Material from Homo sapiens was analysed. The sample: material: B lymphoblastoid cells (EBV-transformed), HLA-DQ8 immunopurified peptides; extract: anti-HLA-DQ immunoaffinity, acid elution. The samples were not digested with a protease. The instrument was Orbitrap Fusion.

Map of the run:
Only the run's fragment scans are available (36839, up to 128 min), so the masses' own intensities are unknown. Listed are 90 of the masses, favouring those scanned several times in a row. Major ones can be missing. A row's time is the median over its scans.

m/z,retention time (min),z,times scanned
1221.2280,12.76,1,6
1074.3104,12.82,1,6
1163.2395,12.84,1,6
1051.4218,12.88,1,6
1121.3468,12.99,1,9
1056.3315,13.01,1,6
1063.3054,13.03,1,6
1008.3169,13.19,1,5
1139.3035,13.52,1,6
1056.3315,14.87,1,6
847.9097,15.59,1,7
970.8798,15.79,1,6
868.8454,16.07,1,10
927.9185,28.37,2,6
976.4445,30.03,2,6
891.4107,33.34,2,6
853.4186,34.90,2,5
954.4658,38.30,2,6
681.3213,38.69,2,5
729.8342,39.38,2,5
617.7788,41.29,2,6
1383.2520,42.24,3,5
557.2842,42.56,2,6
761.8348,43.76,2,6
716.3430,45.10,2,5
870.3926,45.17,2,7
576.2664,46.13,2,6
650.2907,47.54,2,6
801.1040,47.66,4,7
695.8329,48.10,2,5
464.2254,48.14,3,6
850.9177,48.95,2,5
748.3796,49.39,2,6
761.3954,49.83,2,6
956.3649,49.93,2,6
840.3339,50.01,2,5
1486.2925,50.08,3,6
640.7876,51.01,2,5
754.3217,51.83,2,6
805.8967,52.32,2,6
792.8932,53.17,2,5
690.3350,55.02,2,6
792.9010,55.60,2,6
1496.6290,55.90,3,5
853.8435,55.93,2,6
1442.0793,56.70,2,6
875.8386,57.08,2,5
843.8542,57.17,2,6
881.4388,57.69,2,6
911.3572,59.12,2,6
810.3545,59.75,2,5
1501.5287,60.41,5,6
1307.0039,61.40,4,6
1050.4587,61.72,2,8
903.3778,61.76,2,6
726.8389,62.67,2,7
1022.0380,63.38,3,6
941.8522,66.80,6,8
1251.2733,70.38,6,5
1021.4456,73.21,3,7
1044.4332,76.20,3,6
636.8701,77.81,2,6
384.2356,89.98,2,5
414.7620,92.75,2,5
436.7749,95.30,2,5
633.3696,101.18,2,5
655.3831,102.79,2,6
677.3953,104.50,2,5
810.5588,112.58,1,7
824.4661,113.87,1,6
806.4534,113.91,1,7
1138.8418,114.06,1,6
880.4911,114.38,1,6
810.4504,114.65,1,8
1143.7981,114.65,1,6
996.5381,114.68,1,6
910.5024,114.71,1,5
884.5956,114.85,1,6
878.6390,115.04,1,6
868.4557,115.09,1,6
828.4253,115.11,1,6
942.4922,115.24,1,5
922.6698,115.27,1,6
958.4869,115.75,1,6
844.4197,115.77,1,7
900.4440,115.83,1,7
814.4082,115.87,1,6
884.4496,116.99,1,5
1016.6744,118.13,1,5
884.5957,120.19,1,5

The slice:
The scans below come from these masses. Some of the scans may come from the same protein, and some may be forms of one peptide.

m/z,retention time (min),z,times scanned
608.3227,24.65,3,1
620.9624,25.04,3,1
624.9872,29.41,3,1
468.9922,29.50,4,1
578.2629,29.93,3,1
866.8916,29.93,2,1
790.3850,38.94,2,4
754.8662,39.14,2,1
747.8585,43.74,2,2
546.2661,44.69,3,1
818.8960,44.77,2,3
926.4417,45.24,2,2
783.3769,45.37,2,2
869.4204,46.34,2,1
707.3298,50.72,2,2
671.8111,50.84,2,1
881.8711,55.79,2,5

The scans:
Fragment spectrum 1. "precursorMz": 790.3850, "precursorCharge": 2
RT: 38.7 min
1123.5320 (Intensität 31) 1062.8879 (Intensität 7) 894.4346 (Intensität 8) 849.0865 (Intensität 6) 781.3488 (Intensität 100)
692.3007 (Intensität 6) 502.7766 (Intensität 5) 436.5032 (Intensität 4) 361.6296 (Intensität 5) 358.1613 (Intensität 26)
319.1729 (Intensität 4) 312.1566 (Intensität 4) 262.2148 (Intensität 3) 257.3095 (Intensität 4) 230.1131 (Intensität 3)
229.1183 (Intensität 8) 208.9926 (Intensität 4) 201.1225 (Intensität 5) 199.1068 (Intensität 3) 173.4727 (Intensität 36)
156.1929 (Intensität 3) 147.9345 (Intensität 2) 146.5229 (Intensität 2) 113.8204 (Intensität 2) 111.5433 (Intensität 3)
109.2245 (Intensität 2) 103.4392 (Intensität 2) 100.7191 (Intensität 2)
Marked peaks: 781.3488 [y7], 894.4346 [y8 +I], 1123.5320 [y10 +TQ], 229.1183 [b2 +VE], 358.1613 [b3 +E], 201.1225 [a2], 230.1131 [internal TQ], 692.3007 [internal PQEEHA]
Best match: VEEVTQIPQEEHAA
Chance of being right: 0.90
From: Disintegrin and metalloproteinase domain-containing protein 10 (ADAM10, O14672)

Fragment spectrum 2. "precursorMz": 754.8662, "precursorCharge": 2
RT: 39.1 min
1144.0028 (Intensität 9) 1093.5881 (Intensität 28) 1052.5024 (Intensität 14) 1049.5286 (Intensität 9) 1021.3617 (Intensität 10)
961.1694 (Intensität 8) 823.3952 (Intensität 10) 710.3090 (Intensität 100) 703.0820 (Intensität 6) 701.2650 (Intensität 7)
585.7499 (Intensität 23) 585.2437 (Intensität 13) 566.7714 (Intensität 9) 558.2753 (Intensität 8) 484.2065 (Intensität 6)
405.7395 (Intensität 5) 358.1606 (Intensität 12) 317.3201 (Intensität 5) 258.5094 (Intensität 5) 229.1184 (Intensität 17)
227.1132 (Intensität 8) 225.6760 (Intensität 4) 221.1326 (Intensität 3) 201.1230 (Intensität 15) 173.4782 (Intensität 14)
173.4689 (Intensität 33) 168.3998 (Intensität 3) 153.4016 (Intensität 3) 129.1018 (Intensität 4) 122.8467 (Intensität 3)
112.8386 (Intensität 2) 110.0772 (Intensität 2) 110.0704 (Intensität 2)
Relative to scan 1, the neutral mass is about 71.04 Da lighter. Recurring here: that scan's b2 and b3. Moved by the same mass: scan 1's y7 to 710.3090 (y6 here), y8 to 823.3952 (y7 here), y10 to 1052.5024 (y9 here).
Marked peaks: 227.1132 [y2 +HA], 710.3090 [y6], 823.3952 [y7 +I], 1052.5024 [y9 +TQ], 229.1184 [b2 +VE], 358.1606 [b3 +E], 558.2753 [b5 +VT], 201.1230 [a2], 484.2065 [internal PQEE], 110.0704 [immonium H]
Best match: VEEVTQIPQEEHA
Chance of being right: 0.99
From: Disintegrin and metalloproteinase domain-containing protein 10 (ADAM10, O14672)

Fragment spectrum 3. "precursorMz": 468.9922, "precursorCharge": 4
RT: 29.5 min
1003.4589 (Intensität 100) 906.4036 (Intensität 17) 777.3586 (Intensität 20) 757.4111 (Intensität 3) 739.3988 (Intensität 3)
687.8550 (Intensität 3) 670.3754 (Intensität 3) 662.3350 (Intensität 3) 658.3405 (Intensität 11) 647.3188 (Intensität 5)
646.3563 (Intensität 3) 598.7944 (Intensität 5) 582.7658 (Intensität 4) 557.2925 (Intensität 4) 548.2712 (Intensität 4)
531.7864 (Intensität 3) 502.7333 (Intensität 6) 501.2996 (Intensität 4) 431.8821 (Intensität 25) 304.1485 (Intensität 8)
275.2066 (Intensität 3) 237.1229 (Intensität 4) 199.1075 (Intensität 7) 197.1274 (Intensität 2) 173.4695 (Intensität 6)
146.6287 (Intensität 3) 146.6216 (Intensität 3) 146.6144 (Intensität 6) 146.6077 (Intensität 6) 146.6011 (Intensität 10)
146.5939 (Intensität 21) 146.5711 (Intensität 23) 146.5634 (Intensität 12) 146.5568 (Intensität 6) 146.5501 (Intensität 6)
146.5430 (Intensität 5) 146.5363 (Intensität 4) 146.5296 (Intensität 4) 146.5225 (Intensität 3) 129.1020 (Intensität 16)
Marked peaks: 275.2066 [y2 +KK], 662.3350 [y5 +EEE], 777.3586 [y6 +D], 906.4036 [y7 +E], 1003.4589 [y8 +P], 757.4111 [b7], 129.1020 [y1-H2O], 739.3988 [b7-H2O]
Best match: VTKEGLELPEDEEEKK
Chance of being right: 0.90
From: Heat shock protein HSP 90-alpha (HSP90AA1, P07900) (or a close relative)

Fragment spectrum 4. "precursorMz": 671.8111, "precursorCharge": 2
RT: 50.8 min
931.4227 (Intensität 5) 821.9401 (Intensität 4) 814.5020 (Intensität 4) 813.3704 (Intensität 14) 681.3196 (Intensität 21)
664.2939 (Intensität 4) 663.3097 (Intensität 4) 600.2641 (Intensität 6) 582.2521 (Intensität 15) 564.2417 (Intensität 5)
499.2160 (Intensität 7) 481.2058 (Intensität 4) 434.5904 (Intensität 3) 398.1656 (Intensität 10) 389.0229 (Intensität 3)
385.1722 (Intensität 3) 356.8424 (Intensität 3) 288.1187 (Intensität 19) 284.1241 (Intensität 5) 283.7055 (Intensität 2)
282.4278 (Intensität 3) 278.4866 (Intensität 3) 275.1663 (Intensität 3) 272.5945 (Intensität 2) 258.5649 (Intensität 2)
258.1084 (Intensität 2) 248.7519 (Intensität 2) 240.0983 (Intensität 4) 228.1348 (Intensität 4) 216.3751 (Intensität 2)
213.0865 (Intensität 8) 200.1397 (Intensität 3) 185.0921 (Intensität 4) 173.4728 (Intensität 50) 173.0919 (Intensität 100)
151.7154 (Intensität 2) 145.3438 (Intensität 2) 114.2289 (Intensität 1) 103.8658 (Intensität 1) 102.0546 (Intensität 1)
Marked peaks: 173.0919 [y2 +PG], 288.1187 [y3 +D], 398.1656 [b4], 499.2160 [b5 +T], 600.2641 [b6 +T], 813.3704 [b8 +VN], 481.2058 [b5-H2O], 582.2521 [b6-H2O], 681.3196 [b7-H2O], 185.0921 [internal PD-CO], 200.1397 [internal NI-CO], 213.0865 [internal PD], 228.1348 [internal NI], 284.1241 [internal PDA], 385.1722 [internal PDAT], 102.0546 [immonium E]
Best match: NPDATTVNIEDPG
Chance of being right: 0.99
From: Protein YIPF1 (YIPF1, Q9Y548)

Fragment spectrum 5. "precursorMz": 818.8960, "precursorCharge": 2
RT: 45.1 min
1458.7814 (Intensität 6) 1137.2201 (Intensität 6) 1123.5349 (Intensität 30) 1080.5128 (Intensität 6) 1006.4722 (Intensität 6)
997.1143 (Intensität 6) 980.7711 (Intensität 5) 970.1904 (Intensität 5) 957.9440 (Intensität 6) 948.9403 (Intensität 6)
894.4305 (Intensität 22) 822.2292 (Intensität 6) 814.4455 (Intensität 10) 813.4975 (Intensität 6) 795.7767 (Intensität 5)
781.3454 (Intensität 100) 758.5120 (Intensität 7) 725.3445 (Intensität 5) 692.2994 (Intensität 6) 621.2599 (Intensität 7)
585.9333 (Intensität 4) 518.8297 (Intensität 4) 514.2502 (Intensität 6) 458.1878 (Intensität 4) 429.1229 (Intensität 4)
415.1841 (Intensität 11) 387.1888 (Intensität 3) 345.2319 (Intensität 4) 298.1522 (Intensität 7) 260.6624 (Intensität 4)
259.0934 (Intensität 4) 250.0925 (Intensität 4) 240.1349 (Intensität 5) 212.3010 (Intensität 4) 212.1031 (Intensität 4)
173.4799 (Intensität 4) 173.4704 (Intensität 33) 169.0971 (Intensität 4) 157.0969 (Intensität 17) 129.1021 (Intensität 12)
Compared with scan 1, the neutral mass is about 57.02 Da heavier. Recurring here: that scan's y7, y8 and y10. Shifted by that mass: that scan's b3 to 415.1841 (b4 here).
Marked peaks: 298.1522 [y3 +HAA], 781.3454 [y7], 894.4305 [y8 +I], 1123.5349 [y10 +TQ], 157.0969 [b2 +GV], 415.1841 [b4 +EE], 514.2502 [b5 +V], 725.3445 [b7-H2O], 129.1021 [a2], 387.1888 [a4], 259.0934 [internal EE], 621.2599 [internal PQEEH], 692.2994 [internal PQEEHA]
Best match: GVEEVTQIPQEEHAA
Chance of being right: 0.90
From: Disintegrin and metalloproteinase domain-containing protein 10 (ADAM10, O14672)

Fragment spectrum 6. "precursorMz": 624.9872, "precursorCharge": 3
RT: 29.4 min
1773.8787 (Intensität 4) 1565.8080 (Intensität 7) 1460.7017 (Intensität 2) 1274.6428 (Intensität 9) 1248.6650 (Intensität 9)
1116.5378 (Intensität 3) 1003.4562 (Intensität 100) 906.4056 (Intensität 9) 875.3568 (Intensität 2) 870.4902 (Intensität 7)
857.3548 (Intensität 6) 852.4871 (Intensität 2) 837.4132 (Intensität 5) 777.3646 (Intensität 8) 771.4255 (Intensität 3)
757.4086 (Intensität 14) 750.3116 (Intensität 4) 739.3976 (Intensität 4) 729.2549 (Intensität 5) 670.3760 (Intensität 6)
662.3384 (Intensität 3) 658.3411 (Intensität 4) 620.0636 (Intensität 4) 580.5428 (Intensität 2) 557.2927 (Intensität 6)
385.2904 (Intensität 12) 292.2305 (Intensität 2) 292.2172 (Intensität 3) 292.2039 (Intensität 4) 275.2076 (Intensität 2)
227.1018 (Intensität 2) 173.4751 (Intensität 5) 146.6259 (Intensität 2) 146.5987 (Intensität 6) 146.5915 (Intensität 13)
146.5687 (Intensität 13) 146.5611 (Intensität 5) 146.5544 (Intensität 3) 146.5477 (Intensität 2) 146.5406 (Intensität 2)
Same neutral mass as scan 3, at another charge and at about the same time. The peaks in common include that scan's b7, y2, y5, y6, y7 and y8.
Marked peaks: 275.2076 [y2 +KK], 662.3384 [y5 +EEE], 777.3646 [y6 +D], 906.4056 [y7 +E], 1003.4562 [y8 +P], 1116.5378 [y9 +L], 1773.8787 [y15], 757.4086 [b7], 870.4902 [b8 +L], 739.3976 [b7-H2O], 852.4871 [b8-H2O], 227.1018 [internal PE], 729.2549 [internal PEDEEE]
Best match: VTKEGLELPEDEEEKK
Chance of being right: 0.90
From: Heat shock protein HSP 90-alpha (HSP90AA1, P07900) (or a close relative)

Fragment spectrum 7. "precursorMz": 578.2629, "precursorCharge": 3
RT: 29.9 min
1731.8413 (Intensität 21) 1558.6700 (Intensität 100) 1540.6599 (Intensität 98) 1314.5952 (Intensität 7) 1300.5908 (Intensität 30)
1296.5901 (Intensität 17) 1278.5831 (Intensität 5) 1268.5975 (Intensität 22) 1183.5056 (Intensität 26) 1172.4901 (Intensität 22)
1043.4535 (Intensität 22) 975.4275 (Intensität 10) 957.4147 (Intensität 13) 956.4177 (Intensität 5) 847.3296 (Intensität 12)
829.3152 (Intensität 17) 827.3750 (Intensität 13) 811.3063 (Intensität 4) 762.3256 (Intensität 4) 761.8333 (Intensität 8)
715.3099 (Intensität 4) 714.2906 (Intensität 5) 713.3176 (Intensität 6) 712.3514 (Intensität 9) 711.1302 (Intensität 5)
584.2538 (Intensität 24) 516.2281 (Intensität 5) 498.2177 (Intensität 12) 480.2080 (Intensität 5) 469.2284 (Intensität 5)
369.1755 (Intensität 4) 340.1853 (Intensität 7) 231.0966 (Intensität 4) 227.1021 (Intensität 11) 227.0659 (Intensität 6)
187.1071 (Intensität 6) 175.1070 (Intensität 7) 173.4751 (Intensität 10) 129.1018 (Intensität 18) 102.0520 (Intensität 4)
Marked peaks: 175.1070 [y2 +VG], 516.2281 [b4], 847.3296 [b7 +SED], 975.4275 [b8 +K], 1314.5952 [b11 +PEI], 1558.6700 [b13 +ED], 369.1755 [b3-H2O], 498.2177 [b4-H2O], 714.2906 [b6-H2O], 829.3152 [b7-H2O], 957.4147 [b8-H2O], 1183.5056 [b10-H2O], 1296.5901 [b11-H2O], 713.3176 [b12-H2O++], 1540.6599 [b13-H2O], 231.0966 [a2], 227.1021 [internal PE], 340.1853 [internal PEI], 469.2284 [internal PEIE], 584.2538 [internal PEIED]
Best match: EEKESEDKPEIEDVG
Chance of being right: 0.90
From: Heat shock protein HSP 90-alpha (HSP90AA1, P07900)

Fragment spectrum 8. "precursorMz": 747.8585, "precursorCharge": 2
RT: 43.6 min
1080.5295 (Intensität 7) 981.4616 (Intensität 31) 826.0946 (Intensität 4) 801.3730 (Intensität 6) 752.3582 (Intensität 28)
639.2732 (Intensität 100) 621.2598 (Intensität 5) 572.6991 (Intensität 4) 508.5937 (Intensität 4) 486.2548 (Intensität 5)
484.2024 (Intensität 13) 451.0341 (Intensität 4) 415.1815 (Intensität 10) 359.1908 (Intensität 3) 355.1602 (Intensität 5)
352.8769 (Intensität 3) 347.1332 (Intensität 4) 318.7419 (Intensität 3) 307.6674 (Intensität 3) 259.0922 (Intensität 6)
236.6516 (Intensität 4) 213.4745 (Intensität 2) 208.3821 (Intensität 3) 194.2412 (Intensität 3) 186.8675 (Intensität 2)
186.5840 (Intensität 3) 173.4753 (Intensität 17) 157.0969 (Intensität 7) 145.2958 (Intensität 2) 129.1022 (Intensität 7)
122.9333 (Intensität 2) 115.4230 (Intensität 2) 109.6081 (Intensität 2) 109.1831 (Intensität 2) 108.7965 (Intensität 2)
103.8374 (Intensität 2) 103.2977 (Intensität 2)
Compared with scan 5, the neutral mass is about 142.07 Da lighter. Shared peaks include that scan's b2 and b4. Shifted by that mass: scan 5's y7 to 639.2732 (y5 here), y8 to 752.3582 (y6 here), y10 to 981.4616 (y8 here).
Marked peaks: 639.2732 [y5], 752.3582 [y6 +I], 981.4616 [y8 +TQ], 1080.5295 [y9 +V], 157.0969 [b2 +GV], 415.1815 [b4 +EE], 621.2598 [y5-H2O], 129.1022 [a2], 259.0922 [internal EE], 355.1602 [internal PQE], 484.2024 [internal PQEE]
Best match: GVEEVTQIPQEEH
Chance of being right: 0.90
From: Disintegrin and metalloproteinase domain-containing protein 10 (ADAM10, O14672)

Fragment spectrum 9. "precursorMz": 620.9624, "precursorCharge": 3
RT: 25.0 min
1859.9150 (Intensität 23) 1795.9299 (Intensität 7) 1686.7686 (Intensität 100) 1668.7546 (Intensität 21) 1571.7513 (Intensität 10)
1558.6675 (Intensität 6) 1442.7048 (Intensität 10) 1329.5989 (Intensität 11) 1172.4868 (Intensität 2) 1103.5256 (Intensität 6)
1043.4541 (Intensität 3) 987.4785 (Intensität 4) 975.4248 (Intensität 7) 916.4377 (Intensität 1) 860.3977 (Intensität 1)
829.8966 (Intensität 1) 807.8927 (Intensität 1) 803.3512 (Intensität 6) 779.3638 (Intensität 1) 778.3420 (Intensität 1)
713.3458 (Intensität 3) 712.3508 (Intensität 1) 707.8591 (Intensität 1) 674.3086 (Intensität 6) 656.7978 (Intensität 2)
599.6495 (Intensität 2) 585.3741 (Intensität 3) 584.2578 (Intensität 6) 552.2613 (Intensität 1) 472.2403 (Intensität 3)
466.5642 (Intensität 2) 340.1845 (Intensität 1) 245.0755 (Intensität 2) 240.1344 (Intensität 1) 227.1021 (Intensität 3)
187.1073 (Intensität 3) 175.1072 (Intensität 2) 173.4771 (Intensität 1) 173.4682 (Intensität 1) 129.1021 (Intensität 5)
Relative to scan 7, this peptide measures about 128.10 Da heavier. Shared peaks include that scan's y2. Shifted by that mass: scan 7's b7 to 975.4248 (b8 here), b8 to 1103.5256 (b9 here), b11 to 1442.7048 (b12 here), b13 to 1686.7686 (b14 here).
Marked peaks: 175.1072 [y2 +VG], 860.3977 [b7], 975.4248 [b8 +D], 1103.5256 [b9 +K], 552.2613 [b9++], 1329.5989 [b11 +PE], 1442.7048 [b12 +I], 1571.7513 [b13 +E], 1686.7686 [b14 +D], 240.1344 [b2-H2O], 713.3458 [b6-H2O], 656.7978 [b11-NH3++], 1668.7546 [b14-H2O], 227.1021 [internal PE], 245.0755 [internal ED], 340.1845 [internal PEI], 584.2578 [internal PEIED]
Best match: KEEKESEDKPEIEDVG
Chance of being right: 0.90
From: Heat shock protein HSP 90-alpha (HSP90AA1, P07900)
Probable second peptide in the scan: AEQM[+15.9949]RKIALESEGRPE/3 at m/z 620.65, with 674.3086 [y6], 803.3512 [y7], 916.4377 [y8], 987.4785 [y9]

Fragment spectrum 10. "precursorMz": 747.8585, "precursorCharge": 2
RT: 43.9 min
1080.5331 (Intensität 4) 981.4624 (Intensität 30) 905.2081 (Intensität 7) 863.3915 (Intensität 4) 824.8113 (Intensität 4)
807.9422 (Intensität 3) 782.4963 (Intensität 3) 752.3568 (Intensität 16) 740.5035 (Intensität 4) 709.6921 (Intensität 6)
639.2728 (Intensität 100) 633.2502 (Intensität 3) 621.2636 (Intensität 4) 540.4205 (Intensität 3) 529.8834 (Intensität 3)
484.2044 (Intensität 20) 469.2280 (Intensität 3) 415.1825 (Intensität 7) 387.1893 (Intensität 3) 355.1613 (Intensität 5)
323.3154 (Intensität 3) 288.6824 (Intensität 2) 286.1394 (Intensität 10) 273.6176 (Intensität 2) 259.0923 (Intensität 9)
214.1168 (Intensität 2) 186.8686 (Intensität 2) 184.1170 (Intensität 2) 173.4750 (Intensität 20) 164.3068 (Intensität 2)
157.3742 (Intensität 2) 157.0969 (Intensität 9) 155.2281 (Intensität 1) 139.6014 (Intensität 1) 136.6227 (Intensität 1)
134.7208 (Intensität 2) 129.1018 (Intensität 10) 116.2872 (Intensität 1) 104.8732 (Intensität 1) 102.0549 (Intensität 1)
Same precursor as scan 8 and at about the same time. Recurring here: that scan's b2, b4, y5, y6, y8 and y9.
Marked peaks: 639.2728 [y5], 752.3568 [y6 +I], 981.4624 [y8 +TQ], 1080.5331 [y9 +V], 157.0969 [b2 +GV], 286.1394 [b3 +E], 415.1825 [b4 +E], 621.2636 [y5-H2O], 863.3915 [y7-NH3], 129.1018 [a2], 387.1893 [a4], 259.0923 [internal EE], 355.1613 [internal PQE], 484.2044 [internal PQEE], 102.0549 [immonium E]
Best match: GVEEVTQIPQEEH
Chance of being right: 0.99
From: Disintegrin and metalloproteinase domain-containing protein 10 (ADAM10, O14672)

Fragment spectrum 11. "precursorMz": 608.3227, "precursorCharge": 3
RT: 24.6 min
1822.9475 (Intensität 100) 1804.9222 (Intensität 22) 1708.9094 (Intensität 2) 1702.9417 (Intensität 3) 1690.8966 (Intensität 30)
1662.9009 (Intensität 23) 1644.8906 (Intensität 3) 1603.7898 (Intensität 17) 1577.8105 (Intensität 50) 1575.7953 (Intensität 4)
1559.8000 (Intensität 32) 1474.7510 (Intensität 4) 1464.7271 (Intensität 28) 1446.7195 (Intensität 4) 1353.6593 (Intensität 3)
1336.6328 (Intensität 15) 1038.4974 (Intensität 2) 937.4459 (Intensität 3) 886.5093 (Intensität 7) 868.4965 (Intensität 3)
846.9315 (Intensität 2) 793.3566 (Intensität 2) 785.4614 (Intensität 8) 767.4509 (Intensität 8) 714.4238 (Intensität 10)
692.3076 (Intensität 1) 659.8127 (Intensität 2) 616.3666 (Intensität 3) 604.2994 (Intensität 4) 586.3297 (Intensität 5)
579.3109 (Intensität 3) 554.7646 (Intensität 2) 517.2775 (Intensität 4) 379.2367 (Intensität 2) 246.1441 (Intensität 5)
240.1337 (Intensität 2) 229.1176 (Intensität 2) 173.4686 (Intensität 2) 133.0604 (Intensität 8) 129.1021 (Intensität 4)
Marked peaks: 133.0604 [y1 +N], 246.1441 [y2 +I], 616.3666 [y5 +EKL], 1708.9094 [y14], 1336.6328 [b11], 1464.7271 [b12 +K], 1577.8105 [b13 +L], 1690.8966 [b14 +I], 229.1176 [y2-NH3], 659.8127 [b11-H2O++], 1446.7195 [b12-H2O], 1559.8000 [b13-H2O], 1662.9009 [a14], 1822.9475 [parent]
Best match: NVINYQMRTSEKLIN
Chance of being right: 0.95
From: Myosin-IIIa (MYO3A, Q8NEV4)

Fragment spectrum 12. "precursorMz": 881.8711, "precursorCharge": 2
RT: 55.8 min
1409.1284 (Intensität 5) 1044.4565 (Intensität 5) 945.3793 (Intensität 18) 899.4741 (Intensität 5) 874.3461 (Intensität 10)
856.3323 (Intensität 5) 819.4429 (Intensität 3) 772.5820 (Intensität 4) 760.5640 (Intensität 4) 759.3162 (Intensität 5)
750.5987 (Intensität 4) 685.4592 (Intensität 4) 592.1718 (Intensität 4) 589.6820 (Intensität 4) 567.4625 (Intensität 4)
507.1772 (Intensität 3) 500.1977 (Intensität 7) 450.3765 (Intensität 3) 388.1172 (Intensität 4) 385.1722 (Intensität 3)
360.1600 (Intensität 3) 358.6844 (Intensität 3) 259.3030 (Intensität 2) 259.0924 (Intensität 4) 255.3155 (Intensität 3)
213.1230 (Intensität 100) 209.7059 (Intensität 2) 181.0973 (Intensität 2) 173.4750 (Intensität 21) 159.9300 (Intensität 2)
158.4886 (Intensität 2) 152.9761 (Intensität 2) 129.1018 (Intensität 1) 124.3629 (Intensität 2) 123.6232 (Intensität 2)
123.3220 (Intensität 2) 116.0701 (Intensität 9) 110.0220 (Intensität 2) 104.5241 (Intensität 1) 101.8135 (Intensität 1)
Marked peaks: 116.0701 [y1 +P], 213.1230 [y2 +P], 360.1600 [y3 +M[+15.9949]], 385.1722 [b4], 500.1977 [b5 +D], 874.3461 [b9], 945.3793 [b10 +A], 1044.4565 [b11 +V], 856.3323 [b9-H2O], 259.0924 [internal EE], 507.1772 [internal TEEM[+15.9949]]
Best match: DPTADDTSAAVTEEM[+15.9949]PP
Chance of being right: 0.99
From: Heat shock protein HSP 90-alpha (HSP90AA1, P07900) (or a close relative)

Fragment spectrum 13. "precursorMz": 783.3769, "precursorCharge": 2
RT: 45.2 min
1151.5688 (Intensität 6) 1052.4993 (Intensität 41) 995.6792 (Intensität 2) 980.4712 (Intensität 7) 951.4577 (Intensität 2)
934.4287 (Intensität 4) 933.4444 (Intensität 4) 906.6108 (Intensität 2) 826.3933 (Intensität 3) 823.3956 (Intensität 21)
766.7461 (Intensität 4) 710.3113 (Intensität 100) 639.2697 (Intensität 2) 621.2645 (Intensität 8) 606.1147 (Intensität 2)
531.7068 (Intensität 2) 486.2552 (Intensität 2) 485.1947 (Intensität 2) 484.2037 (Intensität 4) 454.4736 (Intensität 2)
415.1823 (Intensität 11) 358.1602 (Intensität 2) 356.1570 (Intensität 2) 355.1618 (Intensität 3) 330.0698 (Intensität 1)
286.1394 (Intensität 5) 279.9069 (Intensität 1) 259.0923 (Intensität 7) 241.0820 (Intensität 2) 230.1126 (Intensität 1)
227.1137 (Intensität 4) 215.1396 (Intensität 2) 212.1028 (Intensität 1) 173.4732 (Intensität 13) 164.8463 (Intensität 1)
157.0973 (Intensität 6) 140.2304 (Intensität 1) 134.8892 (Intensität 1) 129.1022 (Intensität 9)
Against scan 2, this peptide measures about 57.02 Da heavier. Recurring here: that scan's y2, y6, y7 and y9. Shifted by that mass: scan 2's b2 to 286.1394 (b3 here), b3 to 415.1823 (b4 here).
Marked peaks: 227.1137 [y2 +HA], 356.1570 [y3 +E], 485.1947 [y4 +E], 710.3113 [y6 +PQ], 823.3956 [y7 +I], 951.4577 [y8 +Q], 1052.4993 [y9 +T], 1151.5688 [y10 +V], 157.0973 [b2 +GV], 286.1394 [b3 +E], 415.1823 [b4 +E], 933.4444 [y8-H2O], 934.4287 [y8-NH3], 129.1022 [a2], 212.1028 [internal TQ-H2O], 230.1126 [internal TQ], 241.0820 [internal EE-H2O], 259.0923 [internal EE], 355.1618 [internal PQE], 358.1602 [internal VEE], 484.2037 [internal PQEE], 621.2645 [internal PQEEH]
Best match: GVEEVTQIPQEEHA
Chance of being right: 0.99
From: Disintegrin and metalloproteinase domain-containing protein 10 (ADAM10, O14672)

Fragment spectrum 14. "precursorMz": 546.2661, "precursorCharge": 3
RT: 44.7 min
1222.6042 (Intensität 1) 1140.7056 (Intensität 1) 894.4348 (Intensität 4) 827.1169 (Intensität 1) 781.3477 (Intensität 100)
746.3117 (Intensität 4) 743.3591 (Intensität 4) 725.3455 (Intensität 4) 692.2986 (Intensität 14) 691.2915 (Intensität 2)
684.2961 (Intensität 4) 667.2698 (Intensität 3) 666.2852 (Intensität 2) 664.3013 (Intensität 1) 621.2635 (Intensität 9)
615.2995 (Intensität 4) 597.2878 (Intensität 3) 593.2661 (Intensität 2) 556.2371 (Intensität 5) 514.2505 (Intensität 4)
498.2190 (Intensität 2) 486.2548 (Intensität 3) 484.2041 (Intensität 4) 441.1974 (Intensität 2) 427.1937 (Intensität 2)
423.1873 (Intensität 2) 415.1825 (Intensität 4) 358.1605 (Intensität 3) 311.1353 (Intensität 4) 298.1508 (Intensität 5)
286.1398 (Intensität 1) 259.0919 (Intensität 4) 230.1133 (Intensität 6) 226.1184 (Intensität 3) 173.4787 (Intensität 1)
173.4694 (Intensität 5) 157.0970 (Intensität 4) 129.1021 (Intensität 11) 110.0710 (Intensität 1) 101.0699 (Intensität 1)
The same neutral mass as scan 5, in a different charge state and at about the same time. Shared peaks include that scan's b2, b4, b5, y3, y7 and y8.
Marked peaks: 298.1508 [y3 +HAA], 427.1937 [y4 +E], 556.2371 [y5 +E], 684.2961 [y6 +Q], 781.3477 [y7 +P], 894.4348 [y8 +I], 1222.6042 [y11 +VTQ], 157.0970 [b2 +GV], 286.1398 [b3 +E], 415.1825 [b4 +E], 514.2505 [b5 +V], 615.2995 [b6 +T], 743.3591 [b7 +Q], 666.2852 [y6-H2O], 667.2698 [y6-NH3], 597.2878 [b6-H2O], 725.3455 [b7-H2O], 129.1021 [a2], 486.2548 [a5], 226.1184 [internal PQ], 230.1133 [internal TQ], 259.0919 [internal EE], 358.1605 [internal VEE], 484.2041 [internal PQEE], 621.2635 [internal PQEEH], 692.2986 [internal PQEEHA], 101.0699 [immonium Q], 110.0710 [immonium H]
Best match: GVEEVTQIPQEEHAA
Chance of being right: 0.99
From: Disintegrin and metalloproteinase domain-containing protein 10 (ADAM10, O14672)

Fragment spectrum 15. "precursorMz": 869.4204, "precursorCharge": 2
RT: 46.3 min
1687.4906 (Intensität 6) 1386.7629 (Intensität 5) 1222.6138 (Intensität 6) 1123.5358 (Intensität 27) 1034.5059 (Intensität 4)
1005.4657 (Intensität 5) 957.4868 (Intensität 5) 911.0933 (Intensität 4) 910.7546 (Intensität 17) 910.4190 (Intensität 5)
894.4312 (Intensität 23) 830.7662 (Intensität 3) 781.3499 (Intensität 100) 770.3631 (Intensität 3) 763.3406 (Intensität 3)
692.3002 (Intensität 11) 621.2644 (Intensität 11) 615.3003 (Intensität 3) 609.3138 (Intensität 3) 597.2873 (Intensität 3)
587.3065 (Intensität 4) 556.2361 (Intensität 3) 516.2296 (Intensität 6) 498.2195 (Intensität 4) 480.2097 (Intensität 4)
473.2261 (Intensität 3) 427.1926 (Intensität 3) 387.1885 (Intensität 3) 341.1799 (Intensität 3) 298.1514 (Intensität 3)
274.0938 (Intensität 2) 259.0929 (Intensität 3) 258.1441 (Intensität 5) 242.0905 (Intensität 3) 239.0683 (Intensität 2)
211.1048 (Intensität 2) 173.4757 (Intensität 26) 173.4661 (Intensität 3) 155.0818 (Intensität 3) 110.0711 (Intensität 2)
Relative to scan 5, the neutral mass is about 101.05 Da heavier. Shared peaks include that scan's y3, y7, y8 and y10. Shifted by that mass: scan 5's b2 to 258.1441 (b3 here), b4 to 516.2296 (b5 here), b5 to 615.3003 (b6 here).
Marked peaks: 298.1514 [y3 +HAA], 427.1926 [y4 +E], 556.2361 [y5 +E], 781.3499 [y7 +PQ], 894.4312 [y8 +I], 1123.5358 [y10 +TQ], 1222.6138 [y11 +V], 258.1441 [b3 +TGV], 387.1885 [b4 +E], 516.2296 [b5 +E], 615.3003 [b6 +V], 957.4868 [b9 +TQI], 763.3406 [y7-H2O], 1005.4657 [y9-NH3], 498.2195 [b5-H2O], 597.2873 [b6-H2O], 587.3065 [a6], 259.0929 [internal EE], 621.2644 [internal PQEEH], 692.3002 [internal PQEEHA], 110.0711 [immonium H]
Best match: TGVEEVTQIPQEEHAA
Chance of being right: 0.99
From: Disintegrin and metalloproteinase domain-containing protein 10 (ADAM10, O14672)

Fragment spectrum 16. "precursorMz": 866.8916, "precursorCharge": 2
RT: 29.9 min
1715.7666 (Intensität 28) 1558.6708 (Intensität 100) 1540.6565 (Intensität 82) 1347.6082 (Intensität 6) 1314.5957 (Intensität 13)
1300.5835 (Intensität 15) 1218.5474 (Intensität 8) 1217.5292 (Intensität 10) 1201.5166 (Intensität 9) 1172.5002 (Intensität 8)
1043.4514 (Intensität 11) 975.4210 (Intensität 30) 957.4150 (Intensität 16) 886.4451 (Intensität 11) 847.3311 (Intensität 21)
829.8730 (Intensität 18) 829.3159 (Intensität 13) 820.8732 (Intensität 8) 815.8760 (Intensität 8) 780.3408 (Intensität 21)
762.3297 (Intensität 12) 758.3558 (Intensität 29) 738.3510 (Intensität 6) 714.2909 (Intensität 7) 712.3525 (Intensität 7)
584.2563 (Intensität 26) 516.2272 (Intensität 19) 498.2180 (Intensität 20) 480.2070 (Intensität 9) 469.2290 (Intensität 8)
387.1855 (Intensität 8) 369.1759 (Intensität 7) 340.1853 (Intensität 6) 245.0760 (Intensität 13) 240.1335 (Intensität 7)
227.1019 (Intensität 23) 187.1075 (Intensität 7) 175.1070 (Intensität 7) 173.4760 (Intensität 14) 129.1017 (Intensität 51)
Same neutral mass as scan 7, in a different charge state and at about the same time. Recurring here: that scan's b4, b7, b8, b11, b13 and y2.
Marked peaks: 175.1070 [y2 +VG], 758.3558 [y7], 886.4451 [y8 +K], 387.1855 [b3 +EEK], 516.2272 [b4 +E], 847.3311 [b7 +SED], 975.4210 [b8 +K], 1201.5166 [b10 +PE], 1314.5957 [b11 +I], 1558.6708 [b13 +ED], 369.1759 [b3-H2O], 498.2180 [b4-H2O], 714.2909 [b6-H2O], 829.3159 [b7-H2O], 957.4150 [b8-H2O], 1540.6565 [b13-H2O], 227.1019 [internal PE], 245.0760 [internal ED], 340.1853 [internal PEI], 469.2290 [internal PEIE], 584.2563 [internal PEIED]
Best match: EEKESEDKPEIEDVG
Chance of being right: 0.99
From: Heat shock protein HSP 90-alpha (HSP90AA1, P07900)

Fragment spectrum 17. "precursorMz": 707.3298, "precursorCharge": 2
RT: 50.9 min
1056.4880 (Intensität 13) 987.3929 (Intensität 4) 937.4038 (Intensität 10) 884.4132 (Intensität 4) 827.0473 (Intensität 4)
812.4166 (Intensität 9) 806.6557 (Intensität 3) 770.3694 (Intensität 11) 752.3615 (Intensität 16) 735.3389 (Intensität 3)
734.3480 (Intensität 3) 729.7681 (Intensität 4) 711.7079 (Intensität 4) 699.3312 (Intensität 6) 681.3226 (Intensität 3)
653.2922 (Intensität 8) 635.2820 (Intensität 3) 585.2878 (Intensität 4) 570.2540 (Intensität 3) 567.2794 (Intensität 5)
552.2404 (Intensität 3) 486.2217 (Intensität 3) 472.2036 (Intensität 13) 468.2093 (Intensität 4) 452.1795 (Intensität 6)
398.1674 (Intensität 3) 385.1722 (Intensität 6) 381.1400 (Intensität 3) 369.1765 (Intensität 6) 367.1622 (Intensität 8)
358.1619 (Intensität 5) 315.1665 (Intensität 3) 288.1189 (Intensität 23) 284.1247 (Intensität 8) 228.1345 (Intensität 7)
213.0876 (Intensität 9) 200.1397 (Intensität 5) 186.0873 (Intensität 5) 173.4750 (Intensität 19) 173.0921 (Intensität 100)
Relative to scan 4, the neutral mass is about 71.04 Da heavier. Recurring here: scan 4's y2 and y3. Shifted by that mass: scan 4's b5 to 570.2540 (b6 here), b8 to 884.4132 (b9 here).
Marked peaks: 173.0921 [y2 +PG], 288.1189 [y3 +D], 186.0873 [b2 +AN], 398.1674 [b4 +PD], 570.2540 [b6 +AT], 770.3694 [b8 +TV], 884.4132 [b9 +N], 381.1400 [b4-NH3], 452.1795 [b5-NH3], 552.2404 [b6-H2O], 653.2922 [b7-H2O], 752.3615 [b8-H2O], 200.1397 [internal NI-CO], 213.0876 [internal PD], 228.1345 [internal NI], 284.1247 [internal PDA], 315.1665 [internal TVN], 358.1619 [internal IED], 385.1722 [internal PDAT], 472.2036 [internal NIED], 486.2217 [internal PDATT], 585.2878 [internal PDATTV]
Best match: ANPDATTVNIEDPG
Chance of being right: 0.99
From: Protein YIPF1 (YIPF1, Q9Y548)

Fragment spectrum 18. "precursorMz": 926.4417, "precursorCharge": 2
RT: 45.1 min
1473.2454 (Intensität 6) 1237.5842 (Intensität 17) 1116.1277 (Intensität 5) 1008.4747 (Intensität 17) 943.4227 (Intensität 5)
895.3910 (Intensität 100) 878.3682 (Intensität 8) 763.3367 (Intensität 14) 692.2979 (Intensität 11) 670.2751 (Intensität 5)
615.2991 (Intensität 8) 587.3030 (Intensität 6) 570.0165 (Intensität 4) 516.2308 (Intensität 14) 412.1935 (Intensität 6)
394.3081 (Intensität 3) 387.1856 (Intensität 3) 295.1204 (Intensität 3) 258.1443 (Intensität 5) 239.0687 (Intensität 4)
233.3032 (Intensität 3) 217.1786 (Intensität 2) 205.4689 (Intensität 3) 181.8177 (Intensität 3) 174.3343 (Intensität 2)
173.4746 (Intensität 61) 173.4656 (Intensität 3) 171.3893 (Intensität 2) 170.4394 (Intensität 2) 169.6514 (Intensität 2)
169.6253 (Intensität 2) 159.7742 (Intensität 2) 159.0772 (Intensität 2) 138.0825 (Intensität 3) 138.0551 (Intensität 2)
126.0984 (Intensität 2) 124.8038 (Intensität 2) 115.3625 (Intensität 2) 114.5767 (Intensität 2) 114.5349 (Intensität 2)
Compared with scan 15, the neutral mass is about 114.04 Da heavier. Shared peaks include that scan's b3, b4, b5 and b6. Shifted by that mass: that scan's y3 to 412.1935 (y4 here), y5 to 670.2751 (y6 here), y7 to 895.3910 (y8 here), y8 to 1008.4747 (y9 here), y10 to 1237.5842 (y11 here).
Marked peaks: 412.1935 [y4], 670.2751 [y6 +EE], 895.3910 [y8 +PQ], 1008.4747 [y9 +I], 1237.5842 [y11 +TQ], 159.0772 [b2 +TG], 258.1443 [b3 +V], 387.1856 [b4 +E], 516.2308 [b5 +E], 615.2991 [b6 +V], 878.3682 [y8-NH3], 587.3030 [a6], 692.2979 [internal PQEEHA]
Best match: TGVEEVTQIPQEEHAAN
Chance of being right: 0.99
From: Disintegrin and metalloproteinase domain-containing protein 10 (ADAM10, O14672)

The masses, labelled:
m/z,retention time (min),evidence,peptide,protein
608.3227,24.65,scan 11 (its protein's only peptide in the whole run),NVINYQMRTSEKLIN,MYO3A (rests on one peptide)
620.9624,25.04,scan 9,KEEKESEDKPEIEDVG,HSP90AA1
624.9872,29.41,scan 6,VTKEGLELPEDEEEKK,HSP90AA1 (or a close relative)
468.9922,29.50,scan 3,VTKEGLELPEDEEEKK,HSP90AA1 (or a close relative)
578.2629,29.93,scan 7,EEKESEDKPEIEDVG,HSP90AA1
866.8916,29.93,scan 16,EEKESEDKPEIEDVG,HSP90AA1
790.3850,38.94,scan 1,VEEVTQIPQEEHAA,ADAM10
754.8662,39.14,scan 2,VEEVTQIPQEEHA,ADAM10
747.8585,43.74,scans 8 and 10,GVEEVTQIPQEEH,ADAM10
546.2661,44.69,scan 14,GVEEVTQIPQEEHAA,ADAM10
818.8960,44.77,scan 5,GVEEVTQIPQEEHAA,ADAM10
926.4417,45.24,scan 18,TGVEEVTQIPQEEHAAN,ADAM10
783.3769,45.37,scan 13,GVEEVTQIPQEEHA,ADAM10
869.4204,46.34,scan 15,TGVEEVTQIPQEEHAA,ADAM10
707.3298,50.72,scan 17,ANPDATTVNIEDPG,YIPF1
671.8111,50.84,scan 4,NPDATTVNIEDPG,YIPF1
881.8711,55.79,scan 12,DPTADDTSAAVTEEM[+15.9949]PP,HSP90AA1 (or a close relative)

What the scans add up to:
- Scans 1, 2, 5, 8, 10, 13, 14, 15 and 18: 7 peptides of Disintegrin and metalloproteinase domain-containing protein 10 (ADAM10, O14672). These scans cover residues 188-204 of its 748 residues.
- Scans 3, 6, 7, 9, 12 and 16: 4 peptides of Heat shock protein HSP 90-alpha (HSP90AA1, P07900). These scans cover residues 247-262, 544-559 and 702-718 of its 732 residues. 2 of the peptides could also come from a close relative.
- Scans 4 and 17: 2 peptides of Protein YIPF1 (YIPF1, Q9Y548). These scans cover residues 21-34 of its 306 residues.